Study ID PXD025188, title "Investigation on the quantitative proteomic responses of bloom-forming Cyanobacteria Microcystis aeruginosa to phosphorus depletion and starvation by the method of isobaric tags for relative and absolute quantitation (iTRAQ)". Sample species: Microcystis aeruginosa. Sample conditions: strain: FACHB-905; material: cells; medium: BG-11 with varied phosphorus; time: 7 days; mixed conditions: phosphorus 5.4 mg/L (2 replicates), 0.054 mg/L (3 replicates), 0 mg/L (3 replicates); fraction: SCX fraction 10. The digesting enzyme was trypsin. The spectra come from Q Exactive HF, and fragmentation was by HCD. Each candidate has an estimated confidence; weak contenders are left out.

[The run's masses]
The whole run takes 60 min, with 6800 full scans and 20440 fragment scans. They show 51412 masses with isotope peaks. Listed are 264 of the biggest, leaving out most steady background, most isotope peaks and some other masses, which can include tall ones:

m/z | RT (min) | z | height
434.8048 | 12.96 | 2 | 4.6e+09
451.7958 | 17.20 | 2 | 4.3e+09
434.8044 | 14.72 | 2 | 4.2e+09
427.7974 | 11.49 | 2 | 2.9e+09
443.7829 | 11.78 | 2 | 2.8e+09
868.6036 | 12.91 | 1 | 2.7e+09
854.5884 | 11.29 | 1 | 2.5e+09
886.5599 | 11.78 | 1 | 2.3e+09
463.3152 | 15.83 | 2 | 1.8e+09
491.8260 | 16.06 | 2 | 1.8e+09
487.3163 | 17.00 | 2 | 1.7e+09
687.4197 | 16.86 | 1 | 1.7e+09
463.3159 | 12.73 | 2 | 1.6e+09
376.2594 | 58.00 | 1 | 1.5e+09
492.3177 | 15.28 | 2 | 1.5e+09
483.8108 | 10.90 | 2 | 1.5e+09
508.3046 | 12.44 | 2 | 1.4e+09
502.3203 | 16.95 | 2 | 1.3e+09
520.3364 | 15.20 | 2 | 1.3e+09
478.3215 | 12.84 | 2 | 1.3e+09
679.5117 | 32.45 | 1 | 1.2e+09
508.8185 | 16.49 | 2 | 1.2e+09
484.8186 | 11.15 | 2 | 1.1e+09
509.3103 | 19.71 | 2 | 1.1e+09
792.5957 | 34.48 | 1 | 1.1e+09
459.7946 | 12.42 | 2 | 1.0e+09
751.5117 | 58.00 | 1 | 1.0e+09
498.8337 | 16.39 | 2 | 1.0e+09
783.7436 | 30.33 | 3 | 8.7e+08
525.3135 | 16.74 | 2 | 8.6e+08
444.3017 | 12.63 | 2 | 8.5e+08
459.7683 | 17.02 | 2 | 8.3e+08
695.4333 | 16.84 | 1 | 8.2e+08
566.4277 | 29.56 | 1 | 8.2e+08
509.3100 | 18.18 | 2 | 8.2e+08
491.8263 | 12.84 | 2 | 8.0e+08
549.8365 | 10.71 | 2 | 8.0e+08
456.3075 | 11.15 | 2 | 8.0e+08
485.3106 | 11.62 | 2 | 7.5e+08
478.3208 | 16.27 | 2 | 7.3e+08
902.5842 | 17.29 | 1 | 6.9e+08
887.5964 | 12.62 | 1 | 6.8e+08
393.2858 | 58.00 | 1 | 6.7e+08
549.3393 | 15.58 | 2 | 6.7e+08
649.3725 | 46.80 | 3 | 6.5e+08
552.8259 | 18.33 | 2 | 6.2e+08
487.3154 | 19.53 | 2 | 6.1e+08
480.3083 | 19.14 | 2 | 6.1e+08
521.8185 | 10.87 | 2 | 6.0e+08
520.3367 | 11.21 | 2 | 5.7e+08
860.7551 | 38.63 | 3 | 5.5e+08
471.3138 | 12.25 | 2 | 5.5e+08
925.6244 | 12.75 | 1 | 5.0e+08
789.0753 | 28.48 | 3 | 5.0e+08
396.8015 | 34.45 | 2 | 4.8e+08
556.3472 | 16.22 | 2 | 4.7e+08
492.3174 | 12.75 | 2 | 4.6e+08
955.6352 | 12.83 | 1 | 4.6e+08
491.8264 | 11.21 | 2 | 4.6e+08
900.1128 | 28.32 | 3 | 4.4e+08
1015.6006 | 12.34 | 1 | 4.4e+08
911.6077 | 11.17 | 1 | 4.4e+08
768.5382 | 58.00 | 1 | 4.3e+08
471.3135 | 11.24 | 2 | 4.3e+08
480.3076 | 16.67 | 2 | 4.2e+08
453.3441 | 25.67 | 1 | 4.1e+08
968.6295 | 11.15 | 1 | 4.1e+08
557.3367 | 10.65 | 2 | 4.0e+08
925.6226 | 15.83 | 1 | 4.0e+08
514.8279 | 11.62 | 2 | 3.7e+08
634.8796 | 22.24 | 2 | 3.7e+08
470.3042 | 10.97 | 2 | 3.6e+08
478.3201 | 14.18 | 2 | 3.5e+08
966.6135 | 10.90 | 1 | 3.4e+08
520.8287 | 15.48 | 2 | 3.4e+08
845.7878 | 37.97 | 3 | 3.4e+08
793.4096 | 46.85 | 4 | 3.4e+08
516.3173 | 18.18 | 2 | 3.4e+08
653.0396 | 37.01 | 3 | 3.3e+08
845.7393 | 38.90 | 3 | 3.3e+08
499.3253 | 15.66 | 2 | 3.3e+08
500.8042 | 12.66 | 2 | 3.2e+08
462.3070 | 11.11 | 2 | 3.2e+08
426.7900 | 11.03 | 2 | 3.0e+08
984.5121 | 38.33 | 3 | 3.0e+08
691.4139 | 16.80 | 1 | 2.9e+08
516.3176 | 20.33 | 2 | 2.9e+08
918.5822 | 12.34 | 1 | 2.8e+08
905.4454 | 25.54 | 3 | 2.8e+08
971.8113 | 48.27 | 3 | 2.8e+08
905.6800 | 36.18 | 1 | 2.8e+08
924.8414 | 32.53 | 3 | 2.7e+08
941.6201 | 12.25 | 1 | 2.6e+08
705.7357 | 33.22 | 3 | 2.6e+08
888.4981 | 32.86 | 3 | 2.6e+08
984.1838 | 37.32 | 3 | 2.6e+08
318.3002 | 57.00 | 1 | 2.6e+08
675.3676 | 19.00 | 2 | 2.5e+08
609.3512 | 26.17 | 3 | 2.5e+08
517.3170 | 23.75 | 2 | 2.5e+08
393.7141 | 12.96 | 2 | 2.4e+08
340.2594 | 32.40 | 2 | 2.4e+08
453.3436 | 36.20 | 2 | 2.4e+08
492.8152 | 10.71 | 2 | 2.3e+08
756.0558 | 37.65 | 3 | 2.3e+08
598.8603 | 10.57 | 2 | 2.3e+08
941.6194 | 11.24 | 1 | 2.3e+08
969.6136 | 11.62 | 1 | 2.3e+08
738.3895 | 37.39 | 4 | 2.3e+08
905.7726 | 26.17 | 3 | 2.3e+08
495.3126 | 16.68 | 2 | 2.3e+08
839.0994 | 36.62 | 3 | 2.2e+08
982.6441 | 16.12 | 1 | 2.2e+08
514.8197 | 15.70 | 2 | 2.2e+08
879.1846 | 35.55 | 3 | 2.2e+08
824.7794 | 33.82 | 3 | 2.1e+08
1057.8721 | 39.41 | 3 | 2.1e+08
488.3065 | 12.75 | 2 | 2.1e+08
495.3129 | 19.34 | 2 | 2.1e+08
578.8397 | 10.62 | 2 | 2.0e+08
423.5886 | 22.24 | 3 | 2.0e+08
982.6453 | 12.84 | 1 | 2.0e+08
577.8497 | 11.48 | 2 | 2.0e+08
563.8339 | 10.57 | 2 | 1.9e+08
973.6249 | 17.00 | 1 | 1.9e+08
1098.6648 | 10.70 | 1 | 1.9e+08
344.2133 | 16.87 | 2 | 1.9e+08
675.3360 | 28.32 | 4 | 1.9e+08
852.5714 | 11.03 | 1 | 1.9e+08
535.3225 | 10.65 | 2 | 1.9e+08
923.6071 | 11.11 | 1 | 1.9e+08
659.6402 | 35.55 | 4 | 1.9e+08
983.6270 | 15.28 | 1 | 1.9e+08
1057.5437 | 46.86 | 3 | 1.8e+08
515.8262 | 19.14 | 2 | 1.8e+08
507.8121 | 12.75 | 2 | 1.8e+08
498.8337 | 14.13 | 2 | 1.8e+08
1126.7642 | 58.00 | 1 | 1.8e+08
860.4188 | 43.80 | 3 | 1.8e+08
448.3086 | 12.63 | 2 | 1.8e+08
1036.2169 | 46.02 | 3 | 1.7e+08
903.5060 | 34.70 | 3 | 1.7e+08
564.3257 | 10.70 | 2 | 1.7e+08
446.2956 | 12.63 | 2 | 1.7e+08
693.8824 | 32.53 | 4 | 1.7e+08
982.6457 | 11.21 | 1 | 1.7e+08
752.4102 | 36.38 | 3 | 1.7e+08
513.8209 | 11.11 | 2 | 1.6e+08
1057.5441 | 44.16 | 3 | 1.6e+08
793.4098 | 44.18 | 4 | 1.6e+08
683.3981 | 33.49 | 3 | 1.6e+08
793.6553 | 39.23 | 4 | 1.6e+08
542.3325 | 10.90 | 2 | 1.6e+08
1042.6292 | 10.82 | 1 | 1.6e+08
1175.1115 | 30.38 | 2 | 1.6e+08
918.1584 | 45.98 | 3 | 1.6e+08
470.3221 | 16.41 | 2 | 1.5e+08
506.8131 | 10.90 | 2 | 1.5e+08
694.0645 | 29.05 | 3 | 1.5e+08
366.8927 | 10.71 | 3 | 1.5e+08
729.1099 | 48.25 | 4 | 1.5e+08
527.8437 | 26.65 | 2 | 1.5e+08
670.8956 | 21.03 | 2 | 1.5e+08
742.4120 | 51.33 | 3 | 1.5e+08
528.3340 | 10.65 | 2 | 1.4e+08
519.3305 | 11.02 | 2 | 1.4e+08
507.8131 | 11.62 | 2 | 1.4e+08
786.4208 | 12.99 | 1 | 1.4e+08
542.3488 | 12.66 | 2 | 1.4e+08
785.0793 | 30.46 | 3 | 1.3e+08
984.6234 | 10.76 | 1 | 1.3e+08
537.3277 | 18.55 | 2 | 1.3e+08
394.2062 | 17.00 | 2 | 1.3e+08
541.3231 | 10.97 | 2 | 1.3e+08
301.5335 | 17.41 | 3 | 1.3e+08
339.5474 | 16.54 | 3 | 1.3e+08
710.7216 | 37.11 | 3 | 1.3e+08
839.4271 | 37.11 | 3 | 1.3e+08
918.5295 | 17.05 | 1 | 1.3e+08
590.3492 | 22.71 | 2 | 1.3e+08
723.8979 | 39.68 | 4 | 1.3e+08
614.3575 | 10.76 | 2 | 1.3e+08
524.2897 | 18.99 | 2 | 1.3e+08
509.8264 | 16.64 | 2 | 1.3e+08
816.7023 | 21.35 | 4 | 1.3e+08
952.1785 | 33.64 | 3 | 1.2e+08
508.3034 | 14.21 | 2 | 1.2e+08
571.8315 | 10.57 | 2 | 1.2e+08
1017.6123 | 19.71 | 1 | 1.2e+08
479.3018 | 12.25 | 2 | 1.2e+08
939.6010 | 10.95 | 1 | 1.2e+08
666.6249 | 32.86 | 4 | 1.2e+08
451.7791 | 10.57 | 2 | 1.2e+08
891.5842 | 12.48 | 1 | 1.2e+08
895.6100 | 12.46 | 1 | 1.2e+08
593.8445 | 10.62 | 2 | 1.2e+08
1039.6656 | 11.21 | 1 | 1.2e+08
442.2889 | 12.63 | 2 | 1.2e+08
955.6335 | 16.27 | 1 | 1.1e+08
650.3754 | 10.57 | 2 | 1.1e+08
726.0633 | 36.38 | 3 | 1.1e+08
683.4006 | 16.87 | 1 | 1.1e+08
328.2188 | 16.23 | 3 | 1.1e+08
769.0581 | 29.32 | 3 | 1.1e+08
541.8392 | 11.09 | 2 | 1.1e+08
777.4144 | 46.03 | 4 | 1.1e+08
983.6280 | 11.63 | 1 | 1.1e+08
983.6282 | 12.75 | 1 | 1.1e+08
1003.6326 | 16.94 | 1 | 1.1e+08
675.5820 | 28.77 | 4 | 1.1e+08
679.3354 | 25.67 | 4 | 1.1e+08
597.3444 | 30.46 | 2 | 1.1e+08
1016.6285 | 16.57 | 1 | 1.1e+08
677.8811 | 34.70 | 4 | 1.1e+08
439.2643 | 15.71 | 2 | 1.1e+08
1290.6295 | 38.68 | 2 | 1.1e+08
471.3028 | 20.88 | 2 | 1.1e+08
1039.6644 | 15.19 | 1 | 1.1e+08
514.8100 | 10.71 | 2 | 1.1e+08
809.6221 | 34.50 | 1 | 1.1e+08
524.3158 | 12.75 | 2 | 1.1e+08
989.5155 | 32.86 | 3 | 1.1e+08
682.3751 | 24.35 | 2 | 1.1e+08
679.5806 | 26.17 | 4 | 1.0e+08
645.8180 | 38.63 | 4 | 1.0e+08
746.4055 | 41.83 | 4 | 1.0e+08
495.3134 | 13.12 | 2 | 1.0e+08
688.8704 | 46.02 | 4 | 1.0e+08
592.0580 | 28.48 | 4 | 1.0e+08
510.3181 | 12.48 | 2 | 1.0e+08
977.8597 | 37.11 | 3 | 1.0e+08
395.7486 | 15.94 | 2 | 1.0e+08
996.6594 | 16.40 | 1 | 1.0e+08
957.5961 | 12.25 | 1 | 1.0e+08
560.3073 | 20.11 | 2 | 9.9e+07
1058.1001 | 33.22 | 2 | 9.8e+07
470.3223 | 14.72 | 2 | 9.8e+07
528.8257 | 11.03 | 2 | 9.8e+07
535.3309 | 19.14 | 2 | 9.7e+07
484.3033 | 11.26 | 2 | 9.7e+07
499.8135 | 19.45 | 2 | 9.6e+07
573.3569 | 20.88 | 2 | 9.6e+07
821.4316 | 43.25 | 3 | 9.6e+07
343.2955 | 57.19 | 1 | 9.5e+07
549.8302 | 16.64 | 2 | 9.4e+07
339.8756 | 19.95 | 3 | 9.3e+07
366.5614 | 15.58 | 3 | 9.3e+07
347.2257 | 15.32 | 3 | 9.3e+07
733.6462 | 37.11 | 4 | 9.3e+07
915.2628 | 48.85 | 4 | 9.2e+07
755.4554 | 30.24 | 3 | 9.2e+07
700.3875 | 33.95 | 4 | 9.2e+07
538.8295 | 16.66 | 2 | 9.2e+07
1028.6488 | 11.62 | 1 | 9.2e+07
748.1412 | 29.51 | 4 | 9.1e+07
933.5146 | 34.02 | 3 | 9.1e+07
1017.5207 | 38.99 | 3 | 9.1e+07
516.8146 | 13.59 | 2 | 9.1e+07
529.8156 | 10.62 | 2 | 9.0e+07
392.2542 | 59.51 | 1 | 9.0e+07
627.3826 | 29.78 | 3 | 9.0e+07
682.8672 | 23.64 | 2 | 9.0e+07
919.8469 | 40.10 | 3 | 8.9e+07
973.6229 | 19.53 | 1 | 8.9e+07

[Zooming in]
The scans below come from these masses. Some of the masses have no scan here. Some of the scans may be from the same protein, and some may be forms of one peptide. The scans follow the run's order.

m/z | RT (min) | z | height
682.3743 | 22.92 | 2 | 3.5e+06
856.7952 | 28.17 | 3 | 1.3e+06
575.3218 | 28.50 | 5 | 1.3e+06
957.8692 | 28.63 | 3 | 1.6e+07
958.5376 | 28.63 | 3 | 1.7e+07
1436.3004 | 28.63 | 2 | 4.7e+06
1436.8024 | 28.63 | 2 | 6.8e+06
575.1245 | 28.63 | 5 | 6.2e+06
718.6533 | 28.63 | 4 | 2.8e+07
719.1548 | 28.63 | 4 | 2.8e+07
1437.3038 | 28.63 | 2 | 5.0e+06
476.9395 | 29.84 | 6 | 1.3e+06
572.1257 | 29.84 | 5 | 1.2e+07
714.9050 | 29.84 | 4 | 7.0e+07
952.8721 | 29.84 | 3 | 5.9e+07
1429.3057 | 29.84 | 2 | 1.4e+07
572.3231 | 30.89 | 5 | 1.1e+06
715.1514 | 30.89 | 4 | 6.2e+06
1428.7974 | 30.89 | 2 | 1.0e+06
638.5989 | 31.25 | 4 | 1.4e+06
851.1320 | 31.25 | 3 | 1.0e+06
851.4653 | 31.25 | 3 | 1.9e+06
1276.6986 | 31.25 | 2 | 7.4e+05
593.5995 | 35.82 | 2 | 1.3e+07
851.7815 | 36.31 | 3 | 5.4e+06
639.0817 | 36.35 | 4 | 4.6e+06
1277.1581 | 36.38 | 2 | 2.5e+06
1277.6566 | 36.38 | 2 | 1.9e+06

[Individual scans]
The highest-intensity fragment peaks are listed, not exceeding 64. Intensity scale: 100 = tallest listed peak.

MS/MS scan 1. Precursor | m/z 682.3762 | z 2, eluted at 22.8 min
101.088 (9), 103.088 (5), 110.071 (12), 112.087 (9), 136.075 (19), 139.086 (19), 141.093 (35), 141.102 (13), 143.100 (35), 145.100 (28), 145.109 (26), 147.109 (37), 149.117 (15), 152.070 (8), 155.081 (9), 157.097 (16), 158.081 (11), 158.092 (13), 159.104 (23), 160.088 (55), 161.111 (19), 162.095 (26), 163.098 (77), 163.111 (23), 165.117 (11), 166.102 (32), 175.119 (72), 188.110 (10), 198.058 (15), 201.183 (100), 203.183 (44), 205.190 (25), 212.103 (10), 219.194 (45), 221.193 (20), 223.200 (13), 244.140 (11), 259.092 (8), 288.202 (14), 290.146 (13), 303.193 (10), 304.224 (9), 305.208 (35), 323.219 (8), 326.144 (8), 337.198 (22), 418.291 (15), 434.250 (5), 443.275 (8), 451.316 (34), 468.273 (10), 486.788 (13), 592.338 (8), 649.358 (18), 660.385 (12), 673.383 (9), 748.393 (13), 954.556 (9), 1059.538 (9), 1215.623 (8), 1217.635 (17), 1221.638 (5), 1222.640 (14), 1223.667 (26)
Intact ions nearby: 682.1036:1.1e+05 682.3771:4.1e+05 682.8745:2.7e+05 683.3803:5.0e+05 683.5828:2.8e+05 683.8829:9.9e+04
First choice: none found

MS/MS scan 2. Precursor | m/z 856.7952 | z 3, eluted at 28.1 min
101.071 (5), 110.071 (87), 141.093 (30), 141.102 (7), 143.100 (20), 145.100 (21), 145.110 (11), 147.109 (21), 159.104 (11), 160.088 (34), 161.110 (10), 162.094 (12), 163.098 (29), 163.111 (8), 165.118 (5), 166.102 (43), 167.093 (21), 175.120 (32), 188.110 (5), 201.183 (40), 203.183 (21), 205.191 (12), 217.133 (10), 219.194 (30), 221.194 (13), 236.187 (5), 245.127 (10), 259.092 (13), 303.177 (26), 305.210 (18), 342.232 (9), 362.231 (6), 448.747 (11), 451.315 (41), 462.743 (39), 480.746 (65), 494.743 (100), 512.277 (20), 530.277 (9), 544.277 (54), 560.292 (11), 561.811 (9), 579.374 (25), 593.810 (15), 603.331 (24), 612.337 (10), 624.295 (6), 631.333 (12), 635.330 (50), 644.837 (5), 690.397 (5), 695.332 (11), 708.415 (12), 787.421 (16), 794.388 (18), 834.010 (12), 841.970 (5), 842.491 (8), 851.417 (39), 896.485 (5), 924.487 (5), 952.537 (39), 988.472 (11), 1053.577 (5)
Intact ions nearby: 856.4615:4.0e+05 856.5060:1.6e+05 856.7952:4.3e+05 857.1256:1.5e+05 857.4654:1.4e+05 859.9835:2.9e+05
First choice: (itraq8)-GM(ox)DAVGHVVTVQTPFEGAK(itraq8) at M+1
Confidence: 98%
Fragment assignments:
mz,ion
494.743,b_7 2+
110.071,immonium H
544.277,b_8 2+
635.330,b_10-H2O 2+
451.315,y_1
851.417,b_6
952.537,y_6
579.374,y_3
305.210,intact tag
794.388,b_5
787.421,b_6-CH4SO
593.810,b_9 2+
631.333,b_4-CH4SO
708.415,y_4
560.292,b_3-CH4SO
988.472,b_7
695.332,b_4
624.295,b_3
362.231,b_1
690.397,y_4-H2O
1053.577,y_7
101.071,immonium Q

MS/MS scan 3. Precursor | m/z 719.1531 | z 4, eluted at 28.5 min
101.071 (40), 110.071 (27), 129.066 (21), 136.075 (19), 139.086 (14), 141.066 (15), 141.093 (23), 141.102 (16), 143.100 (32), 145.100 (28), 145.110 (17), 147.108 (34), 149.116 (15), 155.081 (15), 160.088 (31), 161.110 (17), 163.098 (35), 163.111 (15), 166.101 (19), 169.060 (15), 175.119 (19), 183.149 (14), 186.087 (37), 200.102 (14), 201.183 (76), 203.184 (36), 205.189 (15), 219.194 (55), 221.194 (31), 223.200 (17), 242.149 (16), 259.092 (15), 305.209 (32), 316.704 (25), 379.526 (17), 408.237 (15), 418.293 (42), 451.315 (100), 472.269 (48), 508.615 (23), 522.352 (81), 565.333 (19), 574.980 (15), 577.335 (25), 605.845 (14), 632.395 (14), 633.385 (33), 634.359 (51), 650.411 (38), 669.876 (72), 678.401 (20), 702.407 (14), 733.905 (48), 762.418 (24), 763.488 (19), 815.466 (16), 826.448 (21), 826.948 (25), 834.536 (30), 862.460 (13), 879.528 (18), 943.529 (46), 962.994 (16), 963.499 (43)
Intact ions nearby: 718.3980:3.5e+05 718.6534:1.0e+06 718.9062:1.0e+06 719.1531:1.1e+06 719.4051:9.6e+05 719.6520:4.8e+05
First choice: (itraq8)-IM(ox)IHQPLGGAQGQASDIAIQAK(itraq8) at M+2
Confidence: 95%
Fragment assignments:
mz,ion
451.315,y_1
522.352,y_2
669.876,b_10 2+
634.359,b_9 2+
733.905,b_11 2+
472.269,b_5 2+
943.529,b_5
963.499,b_16 2+ M+1
418.293,b_1
101.071,immonium Q
650.411,y_3
186.087,internal QG
633.385,y_3-NH3
305.209,intact tag
834.536,y_5
110.071,immonium H
826.948,b_13 2+ M+1
577.335,b_7 2+
762.418,b_12 2+
826.448,b_13 2+
129.066,internal GA
763.488,y_4
565.333,b_2
879.528,b_5-CH4SO
242.149,internal IQ
815.466,b_4
962.994,b_16 2+
408.237,b_4 2+
605.845,b_8 2+
200.102,internal AQ

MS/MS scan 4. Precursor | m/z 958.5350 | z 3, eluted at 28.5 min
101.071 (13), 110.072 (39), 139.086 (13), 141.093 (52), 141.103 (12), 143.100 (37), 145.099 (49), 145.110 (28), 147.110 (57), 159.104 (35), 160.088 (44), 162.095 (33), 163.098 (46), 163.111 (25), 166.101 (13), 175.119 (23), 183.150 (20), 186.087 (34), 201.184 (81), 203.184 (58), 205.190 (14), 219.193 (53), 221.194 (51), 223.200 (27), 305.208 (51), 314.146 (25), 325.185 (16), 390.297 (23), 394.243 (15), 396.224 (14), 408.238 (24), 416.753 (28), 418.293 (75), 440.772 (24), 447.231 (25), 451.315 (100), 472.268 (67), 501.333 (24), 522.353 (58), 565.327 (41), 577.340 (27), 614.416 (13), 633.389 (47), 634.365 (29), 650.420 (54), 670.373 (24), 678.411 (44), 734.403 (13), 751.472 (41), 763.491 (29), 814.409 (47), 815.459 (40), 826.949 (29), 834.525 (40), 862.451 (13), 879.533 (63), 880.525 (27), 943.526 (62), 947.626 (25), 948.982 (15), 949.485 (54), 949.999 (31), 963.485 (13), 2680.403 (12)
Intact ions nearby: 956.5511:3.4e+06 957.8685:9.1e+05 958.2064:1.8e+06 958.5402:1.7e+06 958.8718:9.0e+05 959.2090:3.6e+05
First choice: (itraq8)-IM(ox)IHQPLGGAQ(deam)GQASDIAIQAK(itraq8) at M+1
Confidence: 80%
Could also be: (itraq8)-IM(ox)IHQPLGGAQGQ(deam)ASDIAIQAK(itraq8) at M+1 (10%)
Fragment assignments for the leading candidate:
mz,ion
451.315,y_1
418.293,b_1
472.268,b_5 2+
879.533,b_5-CH4SO
943.526,b_5
522.353,y_2
650.420,y_3
633.389,y_3-NH3
678.411,b_3
751.472,b_4-CH4SO
565.327,b_2
815.459,b_4
834.525,y_5
110.072,immonium H
186.087,internal GGA
763.491,y_4
634.365,b_9 2+
826.949,b_13 2+
577.340,b_7 2+
947.626,y_6
408.238,b_4 2+
501.333,b_2-CH4SO
390.297,a_1
325.185,internal PLGG
396.224,internal QPLG
614.416,b_3-CH4SO
862.451,b_14 2+
734.403,b_11 2+
101.071,immonium Q
963.485,b_16 2+

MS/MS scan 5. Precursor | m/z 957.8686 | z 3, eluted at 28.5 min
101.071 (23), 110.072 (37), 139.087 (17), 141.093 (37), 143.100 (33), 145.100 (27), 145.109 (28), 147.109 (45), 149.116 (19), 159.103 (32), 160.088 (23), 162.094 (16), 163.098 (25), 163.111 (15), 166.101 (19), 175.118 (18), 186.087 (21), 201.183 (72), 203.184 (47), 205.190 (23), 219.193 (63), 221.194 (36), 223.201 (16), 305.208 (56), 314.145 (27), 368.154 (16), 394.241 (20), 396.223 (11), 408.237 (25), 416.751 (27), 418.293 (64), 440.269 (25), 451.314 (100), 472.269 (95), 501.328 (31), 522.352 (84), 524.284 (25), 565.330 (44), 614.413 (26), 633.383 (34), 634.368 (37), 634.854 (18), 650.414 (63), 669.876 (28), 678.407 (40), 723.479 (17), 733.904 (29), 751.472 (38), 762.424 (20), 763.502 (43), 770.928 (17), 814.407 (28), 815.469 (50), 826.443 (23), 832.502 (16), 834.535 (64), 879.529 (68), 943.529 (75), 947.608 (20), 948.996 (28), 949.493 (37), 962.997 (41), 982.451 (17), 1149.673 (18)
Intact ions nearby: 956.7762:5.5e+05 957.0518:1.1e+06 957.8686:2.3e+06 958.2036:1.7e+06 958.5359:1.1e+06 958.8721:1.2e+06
First choice: (itraq8)-IM(ox)IHQPLGGAQGQASDIAIQAK(itraq8)
Confidence: 99%
Fragment assignments:
mz,ion
451.314,y_1
472.269,b_5 2+
522.352,y_2
943.529,b_5
879.529,b_5-CH4SO
418.293,b_1
834.535,y_5
650.414,y_3
815.469,b_4
565.330,b_2
763.502,y_4
962.997,b_16 2+
678.407,b_3
751.472,b_4-CH4SO
634.368,b_9 2+
110.072,immonium H
633.383,y_3-NH3
501.328,b_2-CH4SO
733.904,b_11 2+
669.876,b_10 2+
314.145,internal QGQ
614.413,b_3-CH4SO
524.284,internal PLGGAQ
408.237,b_4 2+
826.443,b_13 2+
101.071,immonium Q
186.087,internal QG
762.424,b_12 2+
947.608,y_6
1149.673,y_8
396.223,internal QPLG

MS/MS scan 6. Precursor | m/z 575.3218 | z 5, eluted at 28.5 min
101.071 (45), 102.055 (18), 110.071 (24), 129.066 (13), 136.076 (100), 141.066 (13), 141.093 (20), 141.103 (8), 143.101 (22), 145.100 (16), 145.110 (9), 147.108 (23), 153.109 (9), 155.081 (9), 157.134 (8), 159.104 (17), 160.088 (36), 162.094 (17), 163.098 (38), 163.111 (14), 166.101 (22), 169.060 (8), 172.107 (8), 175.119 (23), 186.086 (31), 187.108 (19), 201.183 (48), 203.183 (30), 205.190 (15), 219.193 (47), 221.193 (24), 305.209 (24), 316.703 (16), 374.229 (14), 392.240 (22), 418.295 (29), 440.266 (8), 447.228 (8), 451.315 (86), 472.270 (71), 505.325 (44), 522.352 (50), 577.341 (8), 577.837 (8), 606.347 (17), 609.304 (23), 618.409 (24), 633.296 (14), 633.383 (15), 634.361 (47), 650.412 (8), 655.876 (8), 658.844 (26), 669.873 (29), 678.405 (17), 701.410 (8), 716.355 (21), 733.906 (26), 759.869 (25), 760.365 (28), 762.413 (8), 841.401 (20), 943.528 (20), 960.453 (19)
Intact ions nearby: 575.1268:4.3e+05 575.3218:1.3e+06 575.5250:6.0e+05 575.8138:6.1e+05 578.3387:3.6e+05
First choice: (itraq8)-IM(ox)IHQPLGGAQGQASDIAIQAK(itraq8) at M+1
Confidence: 70%
Could also be: (itraq8)-IM(ox)IHQPLGGAQGQ(deam)ASDIAIQAK(itraq8) (25%)
Either deamidation, or the instrument picked a heavier isotope.
Fragment assignments for the leading candidate:
mz,ion
451.315,y_1
472.270,b_5 2+
522.352,y_2
634.361,b_9 2+
101.071,immonium Q
505.325,y_2-NH3
186.086,internal GGA
669.873,b_10 2+
418.295,b_1
733.906,b_11 2+
110.071,immonium H
305.209,intact tag
943.528,b_5
678.405,b_3
633.383,y_3-NH3
577.837,b_7 2+ M+1
577.341,b_7 2+
650.412,y_3
762.413,b_12 2+

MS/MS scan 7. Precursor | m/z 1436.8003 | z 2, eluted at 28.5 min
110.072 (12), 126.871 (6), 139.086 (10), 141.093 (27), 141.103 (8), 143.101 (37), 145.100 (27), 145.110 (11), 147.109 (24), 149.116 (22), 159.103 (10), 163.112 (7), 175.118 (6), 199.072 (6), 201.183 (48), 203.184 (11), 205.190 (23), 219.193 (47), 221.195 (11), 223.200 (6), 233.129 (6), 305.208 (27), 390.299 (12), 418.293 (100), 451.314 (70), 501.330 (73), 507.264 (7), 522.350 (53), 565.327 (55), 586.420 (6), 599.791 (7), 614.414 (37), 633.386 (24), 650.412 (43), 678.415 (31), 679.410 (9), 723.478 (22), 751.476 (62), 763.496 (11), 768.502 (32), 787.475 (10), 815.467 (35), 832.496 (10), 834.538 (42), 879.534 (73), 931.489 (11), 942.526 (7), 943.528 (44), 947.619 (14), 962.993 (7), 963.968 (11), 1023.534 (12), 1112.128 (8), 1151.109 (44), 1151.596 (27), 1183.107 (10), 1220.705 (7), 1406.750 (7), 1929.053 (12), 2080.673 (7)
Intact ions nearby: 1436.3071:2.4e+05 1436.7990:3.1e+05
First choice: (itraq8)-IM(ox)IHQPLGGAQGQASDIAIQAK(itraq8) at M+1
Confidence: 99%
Fragment assignments:
mz,ion
418.293,b_1
879.534,b_5-CH4SO
501.330,b_2-CH4SO
451.314,y_1
751.476,b_4-CH4SO
565.327,b_2
522.350,y_2
943.528,b_5
650.412,y_3
834.538,y_5
614.414,b_3-CH4SO
815.467,b_4
678.415,b_3
305.208,intact tag
633.386,y_3-NH3
947.619,y_6
110.072,immonium H
1929.053,y_17
390.299,a_1
763.496,y_4
787.475,a_4
1220.705,y_9
962.993,b_16 2+

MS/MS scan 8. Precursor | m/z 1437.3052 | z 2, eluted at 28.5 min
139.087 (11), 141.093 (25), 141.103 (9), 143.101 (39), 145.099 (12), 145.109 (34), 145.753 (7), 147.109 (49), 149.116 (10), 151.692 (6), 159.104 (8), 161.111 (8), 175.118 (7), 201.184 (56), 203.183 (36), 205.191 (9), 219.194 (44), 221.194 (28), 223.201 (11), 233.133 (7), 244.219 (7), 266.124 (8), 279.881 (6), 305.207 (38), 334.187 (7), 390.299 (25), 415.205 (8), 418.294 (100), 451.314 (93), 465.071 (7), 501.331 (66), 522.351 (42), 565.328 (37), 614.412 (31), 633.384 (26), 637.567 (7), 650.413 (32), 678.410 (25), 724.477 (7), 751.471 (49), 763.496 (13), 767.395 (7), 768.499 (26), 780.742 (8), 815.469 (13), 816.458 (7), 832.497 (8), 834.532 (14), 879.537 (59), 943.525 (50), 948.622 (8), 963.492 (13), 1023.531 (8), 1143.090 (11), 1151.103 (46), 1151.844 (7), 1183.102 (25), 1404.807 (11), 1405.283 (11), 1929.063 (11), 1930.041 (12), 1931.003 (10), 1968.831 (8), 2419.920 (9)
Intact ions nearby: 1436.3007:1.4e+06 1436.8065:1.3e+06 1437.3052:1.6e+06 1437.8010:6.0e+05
First choice: (itraq8)-IM(ox)IHQPLGGAQGQASDIAIQAK(itraq8) at M+2
Confidence: 80%
Could also be: (itraq8)-IM(ox)IHQPLGGAQGQ(deam)ASDIAIQAK(itraq8) at M+1 (5%); (itraq8)-IM(ox)IHQPLGGAQ(deam)GQASDIAIQAK(itraq8) at M+1 (5%)
Either deamidation, or the instrument picked a heavier isotope.
Fragment assignments for the leading candidate:
mz,ion
418.294,b_1
451.314,y_1
501.331,b_2-CH4SO
943.525,b_5
751.471,b_4-CH4SO
522.351,y_2
565.328,b_2
650.413,y_3
614.412,b_3-CH4SO
633.384,y_3-NH3
678.410,b_3
390.299,a_1
834.532,y_5
763.496,y_4
815.469,b_4
1929.063,y_17

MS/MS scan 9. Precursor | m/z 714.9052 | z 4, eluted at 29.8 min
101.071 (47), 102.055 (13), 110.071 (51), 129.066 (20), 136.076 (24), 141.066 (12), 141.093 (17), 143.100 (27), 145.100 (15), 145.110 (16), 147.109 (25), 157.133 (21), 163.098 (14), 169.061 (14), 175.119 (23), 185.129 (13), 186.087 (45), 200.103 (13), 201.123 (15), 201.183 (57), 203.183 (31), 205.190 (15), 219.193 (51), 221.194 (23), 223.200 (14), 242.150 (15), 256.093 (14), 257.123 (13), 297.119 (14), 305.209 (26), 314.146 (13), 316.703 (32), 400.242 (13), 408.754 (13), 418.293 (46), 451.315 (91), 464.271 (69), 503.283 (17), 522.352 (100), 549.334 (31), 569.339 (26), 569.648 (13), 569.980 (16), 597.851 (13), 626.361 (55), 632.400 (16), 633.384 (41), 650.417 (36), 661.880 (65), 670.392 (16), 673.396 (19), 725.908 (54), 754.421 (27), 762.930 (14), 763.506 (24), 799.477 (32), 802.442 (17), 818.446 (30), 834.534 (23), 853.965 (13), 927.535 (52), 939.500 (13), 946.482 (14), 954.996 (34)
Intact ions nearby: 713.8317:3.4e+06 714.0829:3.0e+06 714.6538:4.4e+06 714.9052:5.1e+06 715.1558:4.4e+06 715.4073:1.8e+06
First choice: (itraq8)-IMIHQPLGGAQGQASDIAIQAK(itraq8) at M+1
Confidence: 99%
Fragment assignments:
mz,ion
522.352,y_2
451.315,y_1
464.271,b_5 2+
661.880,b_10 2+
626.361,b_9 2+
725.908,b_11 2+
927.535,b_5
110.071,immonium H
101.071,immonium Q
418.293,b_1
186.087,internal QG
633.384,y_3-NH3
650.417,y_3
954.996,b_16 2+
799.477,b_4
549.334,b_2
818.446,b_13 2+
754.421,b_12 2+
305.209,intact tag
569.339,b_7 2+
834.534,y_5
157.133,internal IA-CO
129.066,internal GA
632.400,y_3-H2O
242.150,internal IQ
946.482,b_16-NH3 2+
400.242,b_4 2+
597.851,b_8 2+
200.103,internal AQ
853.965,b_14 2+
314.146,internal QGQ
185.129,internal IA
257.123,internal GAQ

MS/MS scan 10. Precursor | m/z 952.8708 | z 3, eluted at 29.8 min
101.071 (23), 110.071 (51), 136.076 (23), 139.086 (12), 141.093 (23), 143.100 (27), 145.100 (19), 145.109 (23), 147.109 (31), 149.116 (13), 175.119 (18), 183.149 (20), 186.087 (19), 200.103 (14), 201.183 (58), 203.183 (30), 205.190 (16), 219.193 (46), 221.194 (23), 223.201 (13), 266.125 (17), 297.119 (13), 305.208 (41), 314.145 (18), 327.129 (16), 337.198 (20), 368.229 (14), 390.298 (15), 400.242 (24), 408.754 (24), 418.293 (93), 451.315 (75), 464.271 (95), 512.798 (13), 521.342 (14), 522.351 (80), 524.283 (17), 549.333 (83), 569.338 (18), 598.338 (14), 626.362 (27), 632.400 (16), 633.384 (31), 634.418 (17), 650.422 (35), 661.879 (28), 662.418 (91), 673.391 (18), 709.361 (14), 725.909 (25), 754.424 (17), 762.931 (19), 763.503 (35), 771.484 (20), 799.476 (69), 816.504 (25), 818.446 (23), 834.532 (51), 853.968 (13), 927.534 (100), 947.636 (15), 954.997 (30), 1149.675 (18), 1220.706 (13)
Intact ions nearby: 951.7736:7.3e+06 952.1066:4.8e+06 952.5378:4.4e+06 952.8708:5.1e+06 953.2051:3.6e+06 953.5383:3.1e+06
First choice: (itraq8)-IMIHQPLGGAQGQASDIAIQAK(itraq8) at M+1
Confidence: 99%
Fragment assignments:
mz,ion
927.534,b_5
464.271,b_5 2+
418.293,b_1
662.418,b_3
549.333,b_2
522.351,y_2
451.315,y_1
799.476,b_4
110.071,immonium H
834.532,y_5
763.503,y_4
633.384,y_3-NH3
954.997,b_16 2+
661.879,b_10 2+
626.362,b_9 2+
725.909,b_11 2+
400.242,b_4 2+
818.446,b_13 2+
101.071,immonium Q
771.484,a_4
186.087,internal QG
314.145,internal QGQ
569.338,b_7 2+
1149.675,y_8
524.283,internal PLGGAQ
634.418,a_3
754.424,b_12 2+
266.125,internal HQ
632.400,y_3-H2O
390.298,a_1
521.342,a_2
200.103,internal AQ
512.798,b_6 2+
1220.706,y_9
853.968,b_14 2+

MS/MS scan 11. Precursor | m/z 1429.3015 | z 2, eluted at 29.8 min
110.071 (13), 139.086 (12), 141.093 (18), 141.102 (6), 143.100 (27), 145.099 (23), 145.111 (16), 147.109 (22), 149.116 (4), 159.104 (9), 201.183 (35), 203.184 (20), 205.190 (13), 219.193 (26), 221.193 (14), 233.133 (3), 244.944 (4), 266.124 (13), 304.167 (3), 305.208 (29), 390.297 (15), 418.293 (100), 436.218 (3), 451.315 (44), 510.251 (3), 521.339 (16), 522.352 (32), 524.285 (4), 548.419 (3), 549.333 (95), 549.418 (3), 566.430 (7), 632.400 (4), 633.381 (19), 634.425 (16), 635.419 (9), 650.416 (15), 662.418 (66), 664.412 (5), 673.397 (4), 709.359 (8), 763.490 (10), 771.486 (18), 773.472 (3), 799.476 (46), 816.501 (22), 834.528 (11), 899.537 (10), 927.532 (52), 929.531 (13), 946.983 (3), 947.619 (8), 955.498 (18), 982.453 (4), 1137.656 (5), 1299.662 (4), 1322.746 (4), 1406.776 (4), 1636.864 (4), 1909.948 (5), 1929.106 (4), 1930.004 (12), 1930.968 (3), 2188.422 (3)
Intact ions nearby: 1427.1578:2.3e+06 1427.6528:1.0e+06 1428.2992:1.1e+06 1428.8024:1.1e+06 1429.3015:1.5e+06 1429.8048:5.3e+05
First choice: (itraq8)-IMIHQPLGGAQGQ(deam)ASDIAIQAK(itraq8) at M+1
Confidence: 85%
Fragment assignments:
mz,ion
418.293,b_1
549.333,b_2
662.418,b_3
927.532,b_5
799.476,b_4
451.315,y_1
522.352,y_2
305.208,intact tag
633.381,y_3-NH3
955.498,b_16 2+
634.425,a_3
521.339,a_2
650.416,y_3
390.297,a_1
110.071,immonium H
266.124,internal HQ
834.528,y_5
899.537,a_5
763.490,y_4
947.619,y_6
1909.948,b_16
1137.656,b_7
632.400,y_3-H2O
1406.776,y_11
1322.746,b_10
1636.864,b_13
946.983,b_16-NH3 2+

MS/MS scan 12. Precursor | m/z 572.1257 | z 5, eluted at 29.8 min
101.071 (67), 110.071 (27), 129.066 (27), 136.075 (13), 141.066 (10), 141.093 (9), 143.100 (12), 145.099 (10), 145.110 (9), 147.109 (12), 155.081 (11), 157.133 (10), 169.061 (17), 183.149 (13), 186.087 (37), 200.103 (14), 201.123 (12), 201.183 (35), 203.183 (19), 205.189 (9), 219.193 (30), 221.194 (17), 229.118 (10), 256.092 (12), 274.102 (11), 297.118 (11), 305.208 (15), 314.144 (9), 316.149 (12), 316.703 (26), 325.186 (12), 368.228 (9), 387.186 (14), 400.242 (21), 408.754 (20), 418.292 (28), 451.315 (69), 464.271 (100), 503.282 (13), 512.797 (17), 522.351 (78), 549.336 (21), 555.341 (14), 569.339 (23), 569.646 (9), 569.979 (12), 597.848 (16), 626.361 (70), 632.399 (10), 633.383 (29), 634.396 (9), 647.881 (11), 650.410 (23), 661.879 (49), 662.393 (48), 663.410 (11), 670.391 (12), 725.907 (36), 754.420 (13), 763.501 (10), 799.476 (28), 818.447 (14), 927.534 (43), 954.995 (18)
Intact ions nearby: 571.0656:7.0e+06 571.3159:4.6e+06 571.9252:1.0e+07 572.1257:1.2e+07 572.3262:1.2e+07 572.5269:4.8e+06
First choice: (itraq8)-IMIHQPLGGAQGQASDIAIQAK(itraq8) at M+1
Confidence: 99%
Fragment assignments:
mz,ion
464.271,b_5 2+
522.351,y_2
626.361,b_9 2+
451.315,y_1
101.071,immonium Q
661.879,b_10 2+
927.534,b_5
186.087,internal QG
725.907,b_11 2+
633.383,y_3-NH3
418.292,b_1
799.476,b_4
129.066,internal GA
110.071,immonium H
569.339,b_7 2+
650.410,y_3
549.336,b_2
400.242,b_4 2+
954.995,b_16 2+
512.797,b_6 2+
597.848,b_8 2+
818.447,b_13 2+
200.103,internal AQ
387.186,internal ASDI
754.420,b_12 2+
201.123,internal DI-CO
256.092,internal ASD-H2O
325.186,internal PLGG
316.149,internal SDI
274.102,internal ASD
632.399,y_3-H2O
763.501,y_4
229.118,internal DI
314.144,internal QGQ

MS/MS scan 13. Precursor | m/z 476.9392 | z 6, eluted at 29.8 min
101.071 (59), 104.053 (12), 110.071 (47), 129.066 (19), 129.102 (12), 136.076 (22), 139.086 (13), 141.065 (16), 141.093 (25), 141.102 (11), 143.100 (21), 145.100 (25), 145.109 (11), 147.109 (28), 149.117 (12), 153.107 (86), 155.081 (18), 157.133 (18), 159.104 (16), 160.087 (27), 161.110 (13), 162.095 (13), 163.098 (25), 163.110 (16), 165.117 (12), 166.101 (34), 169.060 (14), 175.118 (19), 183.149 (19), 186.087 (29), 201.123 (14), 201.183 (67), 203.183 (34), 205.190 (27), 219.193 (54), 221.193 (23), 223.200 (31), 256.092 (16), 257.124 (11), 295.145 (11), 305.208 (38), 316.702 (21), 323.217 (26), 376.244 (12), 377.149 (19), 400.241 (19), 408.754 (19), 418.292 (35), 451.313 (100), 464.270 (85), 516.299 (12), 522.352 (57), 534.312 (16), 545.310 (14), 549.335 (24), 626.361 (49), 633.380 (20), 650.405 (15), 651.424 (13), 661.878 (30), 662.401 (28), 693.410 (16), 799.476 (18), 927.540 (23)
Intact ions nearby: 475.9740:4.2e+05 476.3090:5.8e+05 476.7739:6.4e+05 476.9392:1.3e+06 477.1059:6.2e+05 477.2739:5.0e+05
First choice: (itraq8)-IMIHQPLGGAQGQASDIAIQAK(itraq8) at M+1
Confidence: 85%
Fragment assignments:
mz,ion
451.313,y_1
464.270,b_5 2+
101.071,immonium Q
522.352,y_2
626.361,b_9 2+
110.071,immonium H
305.208,intact tag
418.292,b_1
661.878,b_10 2+
186.087,internal GGA
549.335,b_2
927.540,b_5
633.380,y_3-NH3
400.241,b_4 2+
799.476,b_4
650.405,y_3
104.053,immonium M
257.124,internal GAQ

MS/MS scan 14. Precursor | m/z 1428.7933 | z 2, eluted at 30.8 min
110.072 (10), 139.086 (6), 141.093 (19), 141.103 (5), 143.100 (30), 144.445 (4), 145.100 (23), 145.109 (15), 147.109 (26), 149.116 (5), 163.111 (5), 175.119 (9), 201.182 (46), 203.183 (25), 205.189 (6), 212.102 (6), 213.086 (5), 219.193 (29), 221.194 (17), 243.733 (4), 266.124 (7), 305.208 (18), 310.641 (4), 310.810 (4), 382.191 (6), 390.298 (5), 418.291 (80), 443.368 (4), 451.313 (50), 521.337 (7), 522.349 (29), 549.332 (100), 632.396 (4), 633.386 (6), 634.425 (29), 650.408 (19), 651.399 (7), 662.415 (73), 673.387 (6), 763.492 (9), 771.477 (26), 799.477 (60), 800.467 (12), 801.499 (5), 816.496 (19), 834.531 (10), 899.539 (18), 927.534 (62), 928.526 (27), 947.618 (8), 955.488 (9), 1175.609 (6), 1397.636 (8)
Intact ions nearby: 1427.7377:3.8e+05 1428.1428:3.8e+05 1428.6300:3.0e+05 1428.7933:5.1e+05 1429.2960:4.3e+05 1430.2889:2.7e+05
First choice: (itraq8)-IMIHQPLGGAQGQ(deam)ASDIAIQAK(itraq8)
Confidence: 40%
Could also be: (itraq8)-IMIHQPLGGAQ(deam)GQASDIAIQAK(itraq8) (35%); (itraq8)-IMIHQPLGGAQGQASDIAIQAK(itraq8) at M+1 (10%); (itraq8)-IMIHQ(deam)PLGGAQGQASDIAIQAK(itraq8) (5%)
Either deamidation, or the instrument picked a heavier isotope.
Fragment assignments for the leading candidate:
mz,ion
549.332,b_2
418.291,b_1
662.415,b_3
927.534,b_5
799.477,b_4
451.313,y_1
522.349,y_2
634.425,a_3
771.477,a_4
650.408,y_3
899.539,a_5
305.208,intact tag
834.531,y_5
110.072,immonium H
955.488,b_16 2+
763.492,y_4
947.618,y_6
266.124,internal HQ
521.337,a_2
633.386,y_3-NH3
390.298,a_1
632.396,y_3-H2O

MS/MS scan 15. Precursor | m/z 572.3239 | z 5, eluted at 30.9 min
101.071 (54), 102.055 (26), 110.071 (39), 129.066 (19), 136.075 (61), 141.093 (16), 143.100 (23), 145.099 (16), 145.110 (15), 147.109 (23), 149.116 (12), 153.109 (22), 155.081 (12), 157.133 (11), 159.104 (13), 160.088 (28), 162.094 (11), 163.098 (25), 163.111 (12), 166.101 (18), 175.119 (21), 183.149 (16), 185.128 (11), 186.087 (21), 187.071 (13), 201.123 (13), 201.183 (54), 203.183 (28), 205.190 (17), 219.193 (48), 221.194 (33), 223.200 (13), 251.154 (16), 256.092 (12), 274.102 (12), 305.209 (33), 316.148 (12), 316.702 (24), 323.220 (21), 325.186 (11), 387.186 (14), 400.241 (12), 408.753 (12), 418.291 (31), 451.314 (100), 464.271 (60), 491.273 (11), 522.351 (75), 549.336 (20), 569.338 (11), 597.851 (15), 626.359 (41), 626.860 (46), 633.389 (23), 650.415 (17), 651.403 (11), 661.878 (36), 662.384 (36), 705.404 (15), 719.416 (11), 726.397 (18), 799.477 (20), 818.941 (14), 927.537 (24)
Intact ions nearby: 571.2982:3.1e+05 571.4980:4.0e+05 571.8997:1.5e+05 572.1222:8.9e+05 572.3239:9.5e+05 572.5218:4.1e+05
First choice: (itraq8)-IMIHQPLGGAQ(deam)GQASDIAIQAK(itraq8) at M+1
Confidence: 90%
Fragment assignments:
mz,ion
451.314,y_1
522.351,y_2
464.271,b_5 2+
101.071,immonium Q
626.860,b_9 2+ M+1
626.359,b_9 2+
110.071,immonium H
662.384,b_10 2+ M+1
661.878,b_10 2+
305.209,intact tag
418.291,b_1
927.537,b_5
633.389,y_3-NH3
186.087,internal GGA
799.477,b_4
549.336,b_2
726.397,b_11 2+
650.415,y_3
597.851,b_8 2+
818.941,b_13 2+
387.186,internal ASDI
400.241,b_4 2+
274.102,internal ASD
316.148,internal SDI
256.092,internal ASD-H2O
325.186,internal PLGG
569.338,b_7 2+

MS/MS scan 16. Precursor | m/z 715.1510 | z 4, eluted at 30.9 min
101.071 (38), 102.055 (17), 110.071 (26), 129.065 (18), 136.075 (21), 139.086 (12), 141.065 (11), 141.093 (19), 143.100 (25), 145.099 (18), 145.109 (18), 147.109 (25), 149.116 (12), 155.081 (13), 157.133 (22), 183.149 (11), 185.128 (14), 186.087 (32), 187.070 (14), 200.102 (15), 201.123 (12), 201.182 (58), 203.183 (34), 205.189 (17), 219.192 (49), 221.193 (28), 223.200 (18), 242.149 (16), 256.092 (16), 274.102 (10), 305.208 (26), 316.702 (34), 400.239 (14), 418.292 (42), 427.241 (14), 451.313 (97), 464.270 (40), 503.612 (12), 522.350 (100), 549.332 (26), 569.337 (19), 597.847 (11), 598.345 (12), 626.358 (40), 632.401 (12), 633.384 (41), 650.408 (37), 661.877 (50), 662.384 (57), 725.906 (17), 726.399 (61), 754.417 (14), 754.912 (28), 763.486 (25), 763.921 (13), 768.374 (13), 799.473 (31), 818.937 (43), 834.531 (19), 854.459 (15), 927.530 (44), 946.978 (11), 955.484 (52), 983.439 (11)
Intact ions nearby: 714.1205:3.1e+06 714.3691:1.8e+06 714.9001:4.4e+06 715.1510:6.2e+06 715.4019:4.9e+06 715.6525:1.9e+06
First choice: (itraq8)-IMIHQPLGGAQGQ(deam)ASDIAIQAK(itraq8) at M+1
Confidence: 50%
Could also be: (itraq8)-IMIHQPLGGAQ(deam)GQASDIAIQAK(itraq8) at M+1 (40%)
Fragment assignments for the leading candidate:
mz,ion
522.350,y_2
451.313,y_1
662.384,b_10 2+ M+1
955.484,b_16 2+
661.877,b_10 2+
927.530,b_5
818.937,b_13 2+
418.292,b_1
633.384,y_3-NH3
626.358,b_9 2+
464.270,b_5 2+
101.071,immonium Q
650.408,y_3
186.087,internal QG
799.473,b_4
754.912,b_12 2+ M+1
110.071,immonium H
305.208,intact tag
549.332,b_2
763.486,y_4
157.133,internal IA-CO
834.531,y_5
569.337,b_7 2+
129.065,internal GA
725.906,b_11 2+
242.149,internal IQ
256.092,internal ASD-H2O
200.102,internal AQ
854.459,b_14 2+
185.128,internal IA
187.070,internal GQ(deam)
754.417,b_12 2+
400.239,b_4 2+
598.345,b_8 2+ M+1
632.401,y_3-H2O
597.847,b_8 2+
946.978,b_16-NH3 2+
274.102,internal ASD

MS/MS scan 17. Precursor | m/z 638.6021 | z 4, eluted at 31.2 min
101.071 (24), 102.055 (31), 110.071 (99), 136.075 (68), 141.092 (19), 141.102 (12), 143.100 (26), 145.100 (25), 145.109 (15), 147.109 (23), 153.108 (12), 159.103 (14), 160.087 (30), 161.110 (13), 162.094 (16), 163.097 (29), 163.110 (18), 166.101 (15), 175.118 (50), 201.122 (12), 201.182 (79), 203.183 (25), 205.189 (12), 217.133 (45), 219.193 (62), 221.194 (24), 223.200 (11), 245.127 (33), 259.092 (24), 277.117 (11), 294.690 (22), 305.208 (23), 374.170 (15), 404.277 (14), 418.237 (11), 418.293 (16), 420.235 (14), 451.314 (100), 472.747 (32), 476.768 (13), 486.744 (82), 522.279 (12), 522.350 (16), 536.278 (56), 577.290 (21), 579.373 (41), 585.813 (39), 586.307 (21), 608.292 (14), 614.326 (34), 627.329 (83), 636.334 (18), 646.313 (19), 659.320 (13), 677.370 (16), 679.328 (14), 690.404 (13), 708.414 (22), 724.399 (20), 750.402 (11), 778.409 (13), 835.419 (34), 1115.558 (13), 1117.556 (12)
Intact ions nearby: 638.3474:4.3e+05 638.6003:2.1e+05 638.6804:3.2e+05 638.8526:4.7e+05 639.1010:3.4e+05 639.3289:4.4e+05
First choice: (itraq8)-GMDAVGHVVTVQTPFEGAK(itraq8)
Confidence: 99%
Fragment assignments:
mz,ion
451.314,y_1
110.071,immonium H
627.329,b_10-H2O 2+
486.744,b_7 2+
536.278,b_8 2+
579.373,y_3
585.813,b_9 2+
835.419,b_6
102.055,immonium E
101.071,immonium Q
305.208,intact tag
708.414,y_4
636.334,b_10 2+
522.350,y_2
374.170,internal PFE
608.292,b_3
679.328,b_4
778.409,b_5
690.404,y_4-H2O
476.768,y_6 2+
750.402,a_5

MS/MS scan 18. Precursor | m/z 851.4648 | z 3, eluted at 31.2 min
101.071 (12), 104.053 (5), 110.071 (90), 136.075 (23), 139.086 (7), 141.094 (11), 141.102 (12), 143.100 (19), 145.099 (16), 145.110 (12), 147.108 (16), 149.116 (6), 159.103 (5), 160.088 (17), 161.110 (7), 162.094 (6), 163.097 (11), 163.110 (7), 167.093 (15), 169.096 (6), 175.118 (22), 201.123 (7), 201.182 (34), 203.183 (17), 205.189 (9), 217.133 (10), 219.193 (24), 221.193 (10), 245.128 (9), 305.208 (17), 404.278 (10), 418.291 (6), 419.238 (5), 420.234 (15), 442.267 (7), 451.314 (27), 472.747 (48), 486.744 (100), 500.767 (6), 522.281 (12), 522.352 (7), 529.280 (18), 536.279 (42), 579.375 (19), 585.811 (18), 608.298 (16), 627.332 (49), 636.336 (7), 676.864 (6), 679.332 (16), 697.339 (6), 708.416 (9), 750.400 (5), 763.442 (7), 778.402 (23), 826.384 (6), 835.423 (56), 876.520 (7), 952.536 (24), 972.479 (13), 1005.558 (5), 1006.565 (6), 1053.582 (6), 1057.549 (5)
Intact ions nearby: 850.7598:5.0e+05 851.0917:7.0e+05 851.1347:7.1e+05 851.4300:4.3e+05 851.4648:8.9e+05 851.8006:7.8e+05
First choice: (itraq8)-GMDAVGHVVTVQTPFEGAK(itraq8) at M+1
Confidence: 98%
Fragment assignments:
mz,ion
486.744,b_7 2+
110.071,immonium H
835.423,b_6
627.332,b_10-H2O 2+
536.279,b_8 2+
451.314,y_1
952.536,y_6
778.402,b_5
579.375,y_3
585.811,b_9 2+
305.208,intact tag
679.332,b_4
608.298,b_3
972.479,b_7
101.071,immonium Q
217.133,internal PF-CO
245.128,internal PF
708.416,y_4
522.352,y_2
636.336,b_10 2+
201.123,internal VT
1053.582,y_7
676.864,b_11-H2O 2+
104.053,immonium M
419.238,y_5-H2O 2+

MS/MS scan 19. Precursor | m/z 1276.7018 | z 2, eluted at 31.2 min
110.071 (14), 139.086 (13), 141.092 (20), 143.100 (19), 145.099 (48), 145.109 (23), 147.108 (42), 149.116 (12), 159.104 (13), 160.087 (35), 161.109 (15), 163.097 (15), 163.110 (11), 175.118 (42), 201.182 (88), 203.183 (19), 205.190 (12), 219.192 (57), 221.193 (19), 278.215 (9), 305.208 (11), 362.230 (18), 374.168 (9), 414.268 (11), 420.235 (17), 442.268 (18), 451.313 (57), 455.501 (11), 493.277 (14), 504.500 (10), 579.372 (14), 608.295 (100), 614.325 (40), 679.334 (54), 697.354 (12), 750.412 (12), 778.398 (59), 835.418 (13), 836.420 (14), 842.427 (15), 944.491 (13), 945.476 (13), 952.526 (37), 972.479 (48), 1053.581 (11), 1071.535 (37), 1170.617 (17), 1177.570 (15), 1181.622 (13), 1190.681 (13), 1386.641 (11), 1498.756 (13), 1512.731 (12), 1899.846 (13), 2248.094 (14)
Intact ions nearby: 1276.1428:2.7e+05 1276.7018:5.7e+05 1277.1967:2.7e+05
First choice: (itraq8)-GMDAVGHVVTVQTPFEGAK(itraq8) at M+1
Confidence: 99%
Fragment assignments:
mz,ion
608.295,b_3
778.398,b_5
451.313,y_1
679.334,b_4
972.479,b_7
952.526,y_6
1071.535,b_8
362.230,b_1
1170.617,b_9
110.071,immonium H
579.372,y_3
493.277,b_2
836.420,b_6 M+1
835.418,b_6
1181.622,y_8
1498.756,b_12
1053.581,y_7
305.208,intact tag
374.168,internal PFE

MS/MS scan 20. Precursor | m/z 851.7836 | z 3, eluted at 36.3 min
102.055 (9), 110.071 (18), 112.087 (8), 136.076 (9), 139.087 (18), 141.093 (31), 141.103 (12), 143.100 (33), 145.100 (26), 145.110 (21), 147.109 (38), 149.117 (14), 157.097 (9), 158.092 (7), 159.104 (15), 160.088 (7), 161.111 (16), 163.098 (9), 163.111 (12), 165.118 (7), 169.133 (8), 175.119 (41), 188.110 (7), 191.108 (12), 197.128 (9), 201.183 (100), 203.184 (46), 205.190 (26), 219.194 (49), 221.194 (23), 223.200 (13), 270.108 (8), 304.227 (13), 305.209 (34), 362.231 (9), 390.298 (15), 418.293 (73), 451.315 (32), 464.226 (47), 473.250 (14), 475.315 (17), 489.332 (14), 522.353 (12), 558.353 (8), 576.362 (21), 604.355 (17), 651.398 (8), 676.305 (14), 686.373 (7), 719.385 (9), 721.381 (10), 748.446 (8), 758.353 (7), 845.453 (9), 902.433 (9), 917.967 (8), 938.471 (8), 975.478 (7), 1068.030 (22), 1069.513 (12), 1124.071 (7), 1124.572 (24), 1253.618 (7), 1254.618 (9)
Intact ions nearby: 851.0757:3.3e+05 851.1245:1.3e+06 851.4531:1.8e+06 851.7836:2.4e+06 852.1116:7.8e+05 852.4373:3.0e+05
First choice: (itraq8)-IAN(deam)DTERDFFMSAVEAK(itraq8)
Confidence: 90%
Fragment assignments:
mz,ion
418.293,b_1
305.209,intact tag
451.315,y_1
576.362,a_3
604.355,b_3
390.298,a_1
489.332,b_2
522.353,y_2
902.433,b_13 2+
719.385,b_4
102.055,immonium E
112.087,immonium R-NH3
917.967,y_13 2+
651.398,y_3
975.478,y_14 2+

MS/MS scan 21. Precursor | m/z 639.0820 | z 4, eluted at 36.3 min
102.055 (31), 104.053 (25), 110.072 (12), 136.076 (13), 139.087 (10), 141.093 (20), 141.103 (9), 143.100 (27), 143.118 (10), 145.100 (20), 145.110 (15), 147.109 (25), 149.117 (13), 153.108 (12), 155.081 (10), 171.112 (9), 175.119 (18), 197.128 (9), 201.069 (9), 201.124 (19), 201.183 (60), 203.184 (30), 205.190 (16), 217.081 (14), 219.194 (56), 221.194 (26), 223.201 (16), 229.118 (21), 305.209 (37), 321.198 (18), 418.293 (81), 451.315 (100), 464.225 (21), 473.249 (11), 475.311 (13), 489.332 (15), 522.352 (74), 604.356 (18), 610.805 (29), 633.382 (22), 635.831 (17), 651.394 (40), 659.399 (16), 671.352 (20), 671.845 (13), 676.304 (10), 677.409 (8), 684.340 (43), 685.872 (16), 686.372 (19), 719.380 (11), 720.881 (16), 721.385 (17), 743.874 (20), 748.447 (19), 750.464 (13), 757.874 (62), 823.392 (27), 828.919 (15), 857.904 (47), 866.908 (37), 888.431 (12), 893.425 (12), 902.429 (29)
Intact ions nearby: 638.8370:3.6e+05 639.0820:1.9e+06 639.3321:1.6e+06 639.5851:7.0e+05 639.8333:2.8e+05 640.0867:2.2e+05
The same neutral mass as scan 20, in a different charge state and at about the same time. Recurring here: that scan's b_1, b_2, b_3, b_4, b_13 2+, y_1, y_2 and y_3.
First choice: (itraq8)-IAN(deam)DTERDFFMSAVEAK(itraq8)
Confidence: 99%
Fragment assignments:
mz,ion
451.315,y_1
418.293,b_1
522.352,y_2
757.874,b_10 2+
857.904,b_12-H2O 2+
684.340,b_9 2+
651.394,y_3
305.209,intact tag
866.908,b_12 2+
102.055,immonium E
610.805,b_8 2+
902.429,b_13 2+
823.392,b_11 2+
104.053,immonium M
633.382,y_3-H2O
229.118,internal VE
201.124,internal VE-CO
604.356,b_3
489.332,b_2
217.081,internal DT
750.464,y_4
893.425,b_13-H2O 2+
719.380,b_4
143.118,internal AV-CO
171.112,internal AV

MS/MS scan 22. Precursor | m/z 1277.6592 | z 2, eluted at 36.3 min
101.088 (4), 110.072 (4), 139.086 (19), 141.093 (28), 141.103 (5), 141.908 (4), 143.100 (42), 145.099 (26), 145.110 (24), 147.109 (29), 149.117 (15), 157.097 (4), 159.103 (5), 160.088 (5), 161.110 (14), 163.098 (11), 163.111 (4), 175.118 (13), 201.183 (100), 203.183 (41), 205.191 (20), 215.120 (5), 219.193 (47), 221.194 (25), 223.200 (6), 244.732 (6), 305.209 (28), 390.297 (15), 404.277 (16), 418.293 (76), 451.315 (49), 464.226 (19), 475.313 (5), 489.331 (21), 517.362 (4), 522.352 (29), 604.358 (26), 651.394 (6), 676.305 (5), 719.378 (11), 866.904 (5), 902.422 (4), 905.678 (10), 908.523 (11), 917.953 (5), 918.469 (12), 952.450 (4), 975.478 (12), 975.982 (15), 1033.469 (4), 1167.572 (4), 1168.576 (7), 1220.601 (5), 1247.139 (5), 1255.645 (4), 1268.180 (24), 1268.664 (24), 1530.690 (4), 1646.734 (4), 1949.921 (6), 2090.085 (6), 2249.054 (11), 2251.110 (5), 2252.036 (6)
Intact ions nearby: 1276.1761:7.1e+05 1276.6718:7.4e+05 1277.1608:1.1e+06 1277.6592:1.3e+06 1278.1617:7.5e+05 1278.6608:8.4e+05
First choice: (itraq8)-IAN(deam)DTERDFFMSAVEAK(itraq8) at M+1
Confidence: 90%
Fragment assignments:
mz,ion
418.293,b_1
451.315,y_1
522.352,y_2
305.209,intact tag
604.358,b_3
489.331,b_2
975.982,y_14 2+ M+1
390.297,a_1
975.478,y_14 2+
719.378,b_4
908.523,y_6
1949.921,y_14
651.394,y_3
866.904,b_12 2+
917.953,y_13 2+
1220.601,b_8
902.422,b_13 2+

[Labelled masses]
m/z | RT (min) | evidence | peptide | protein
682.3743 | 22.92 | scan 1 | unknown | -
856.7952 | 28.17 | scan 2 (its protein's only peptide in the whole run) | (itraq8)-GM(ox)DAVGHVVTVQTPFEGAK(itraq8) at M+1 | Putative helicase (B0JT78) (rests on one peptide)
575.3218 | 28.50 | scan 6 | (itraq8)-IM(ox)IHQPLGGAQGQASDIAIQAK(itraq8) at M+1 (uncertain) | clpP
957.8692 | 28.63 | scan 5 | (itraq8)-IM(ox)IHQPLGGAQGQASDIAIQAK(itraq8) | clpP
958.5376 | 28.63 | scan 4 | (itraq8)-IM(ox)IHQPLGGAQ(deam)GQASDIAIQAK(itraq8) at M+1 (uncertain) | clpP
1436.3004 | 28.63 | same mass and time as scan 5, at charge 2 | (itraq8)-IM(ox)IHQPLGGAQGQASDIAIQAK(itraq8) | clpP
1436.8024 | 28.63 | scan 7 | (itraq8)-IM(ox)IHQPLGGAQGQASDIAIQAK(itraq8) at M+1 | clpP
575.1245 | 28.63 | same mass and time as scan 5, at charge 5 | (itraq8)-IM(ox)IHQPLGGAQGQASDIAIQAK(itraq8) | clpP
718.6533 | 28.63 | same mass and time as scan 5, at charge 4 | (itraq8)-IM(ox)IHQPLGGAQGQASDIAIQAK(itraq8) | clpP
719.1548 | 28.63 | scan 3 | (itraq8)-IM(ox)IHQPLGGAQGQASDIAIQAK(itraq8) at M+2 | clpP
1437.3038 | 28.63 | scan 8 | (itraq8)-IM(ox)IHQPLGGAQGQASDIAIQAK(itraq8) at M+2 (uncertain) | clpP
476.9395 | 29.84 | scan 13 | (itraq8)-IMIHQPLGGAQGQASDIAIQAK(itraq8) at M+1 | clpP
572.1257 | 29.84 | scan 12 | (itraq8)-IMIHQPLGGAQGQASDIAIQAK(itraq8) at M+1 | clpP
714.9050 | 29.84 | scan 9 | (itraq8)-IMIHQPLGGAQGQASDIAIQAK(itraq8) at M+1 | clpP
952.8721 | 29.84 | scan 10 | (itraq8)-IMIHQPLGGAQGQASDIAIQAK(itraq8) at M+1 | clpP
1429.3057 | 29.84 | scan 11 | (itraq8)-IMIHQPLGGAQGQ(deam)ASDIAIQAK(itraq8) at M+1 | clpP
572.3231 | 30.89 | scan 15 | (itraq8)-IMIHQPLGGAQ(deam)GQASDIAIQAK(itraq8) at M+1 | clpP
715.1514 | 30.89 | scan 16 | (itraq8)-IMIHQPLGGAQGQ(deam)ASDIAIQAK(itraq8) at M+1 (uncertain) | clpP
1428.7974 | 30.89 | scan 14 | (itraq8)-IMIHQPLGGAQGQ(deam)ASDIAIQAK(itraq8) (uncertain) | clpP
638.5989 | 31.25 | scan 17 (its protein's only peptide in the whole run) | (itraq8)-GMDAVGHVVTVQTPFEGAK(itraq8) | Putative helicase (B0JT78) (rests on one peptide)
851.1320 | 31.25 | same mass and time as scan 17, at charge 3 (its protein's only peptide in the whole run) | (itraq8)-GMDAVGHVVTVQTPFEGAK(itraq8) | Putative helicase (B0JT78) (rests on one peptide)
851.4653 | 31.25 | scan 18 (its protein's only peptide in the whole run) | (itraq8)-GMDAVGHVVTVQTPFEGAK(itraq8) at M+1 | Putative helicase (B0JT78) (rests on one peptide)
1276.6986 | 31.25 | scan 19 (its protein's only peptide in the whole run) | (itraq8)-GMDAVGHVVTVQTPFEGAK(itraq8) at M+1 | Putative helicase (B0JT78) (rests on one peptide)
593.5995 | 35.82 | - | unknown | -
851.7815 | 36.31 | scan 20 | (itraq8)-IAN(deam)DTERDFFMSAVEAK(itraq8) | clpP
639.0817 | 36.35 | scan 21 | (itraq8)-IAN(deam)DTERDFFMSAVEAK(itraq8) | clpP
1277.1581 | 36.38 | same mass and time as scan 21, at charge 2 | (itraq8)-IAN(deam)DTERDFFMSAVEAK(itraq8) | clpP
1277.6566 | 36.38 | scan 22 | (itraq8)-IAN(deam)DTERDFFMSAVEAK(itraq8) at M+1 | clpP

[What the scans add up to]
- Scans 3, 4, 5, 6, 7, 8, 9, 10, 11, 12, 13, 14, 15, 16, 20, 21 and 22: 2 peptides of ATP-dependent Clp protease proteolytic subunit (clpP, B0JL95). These scans cover residues 148-169 and 193-209 of its 233 residues.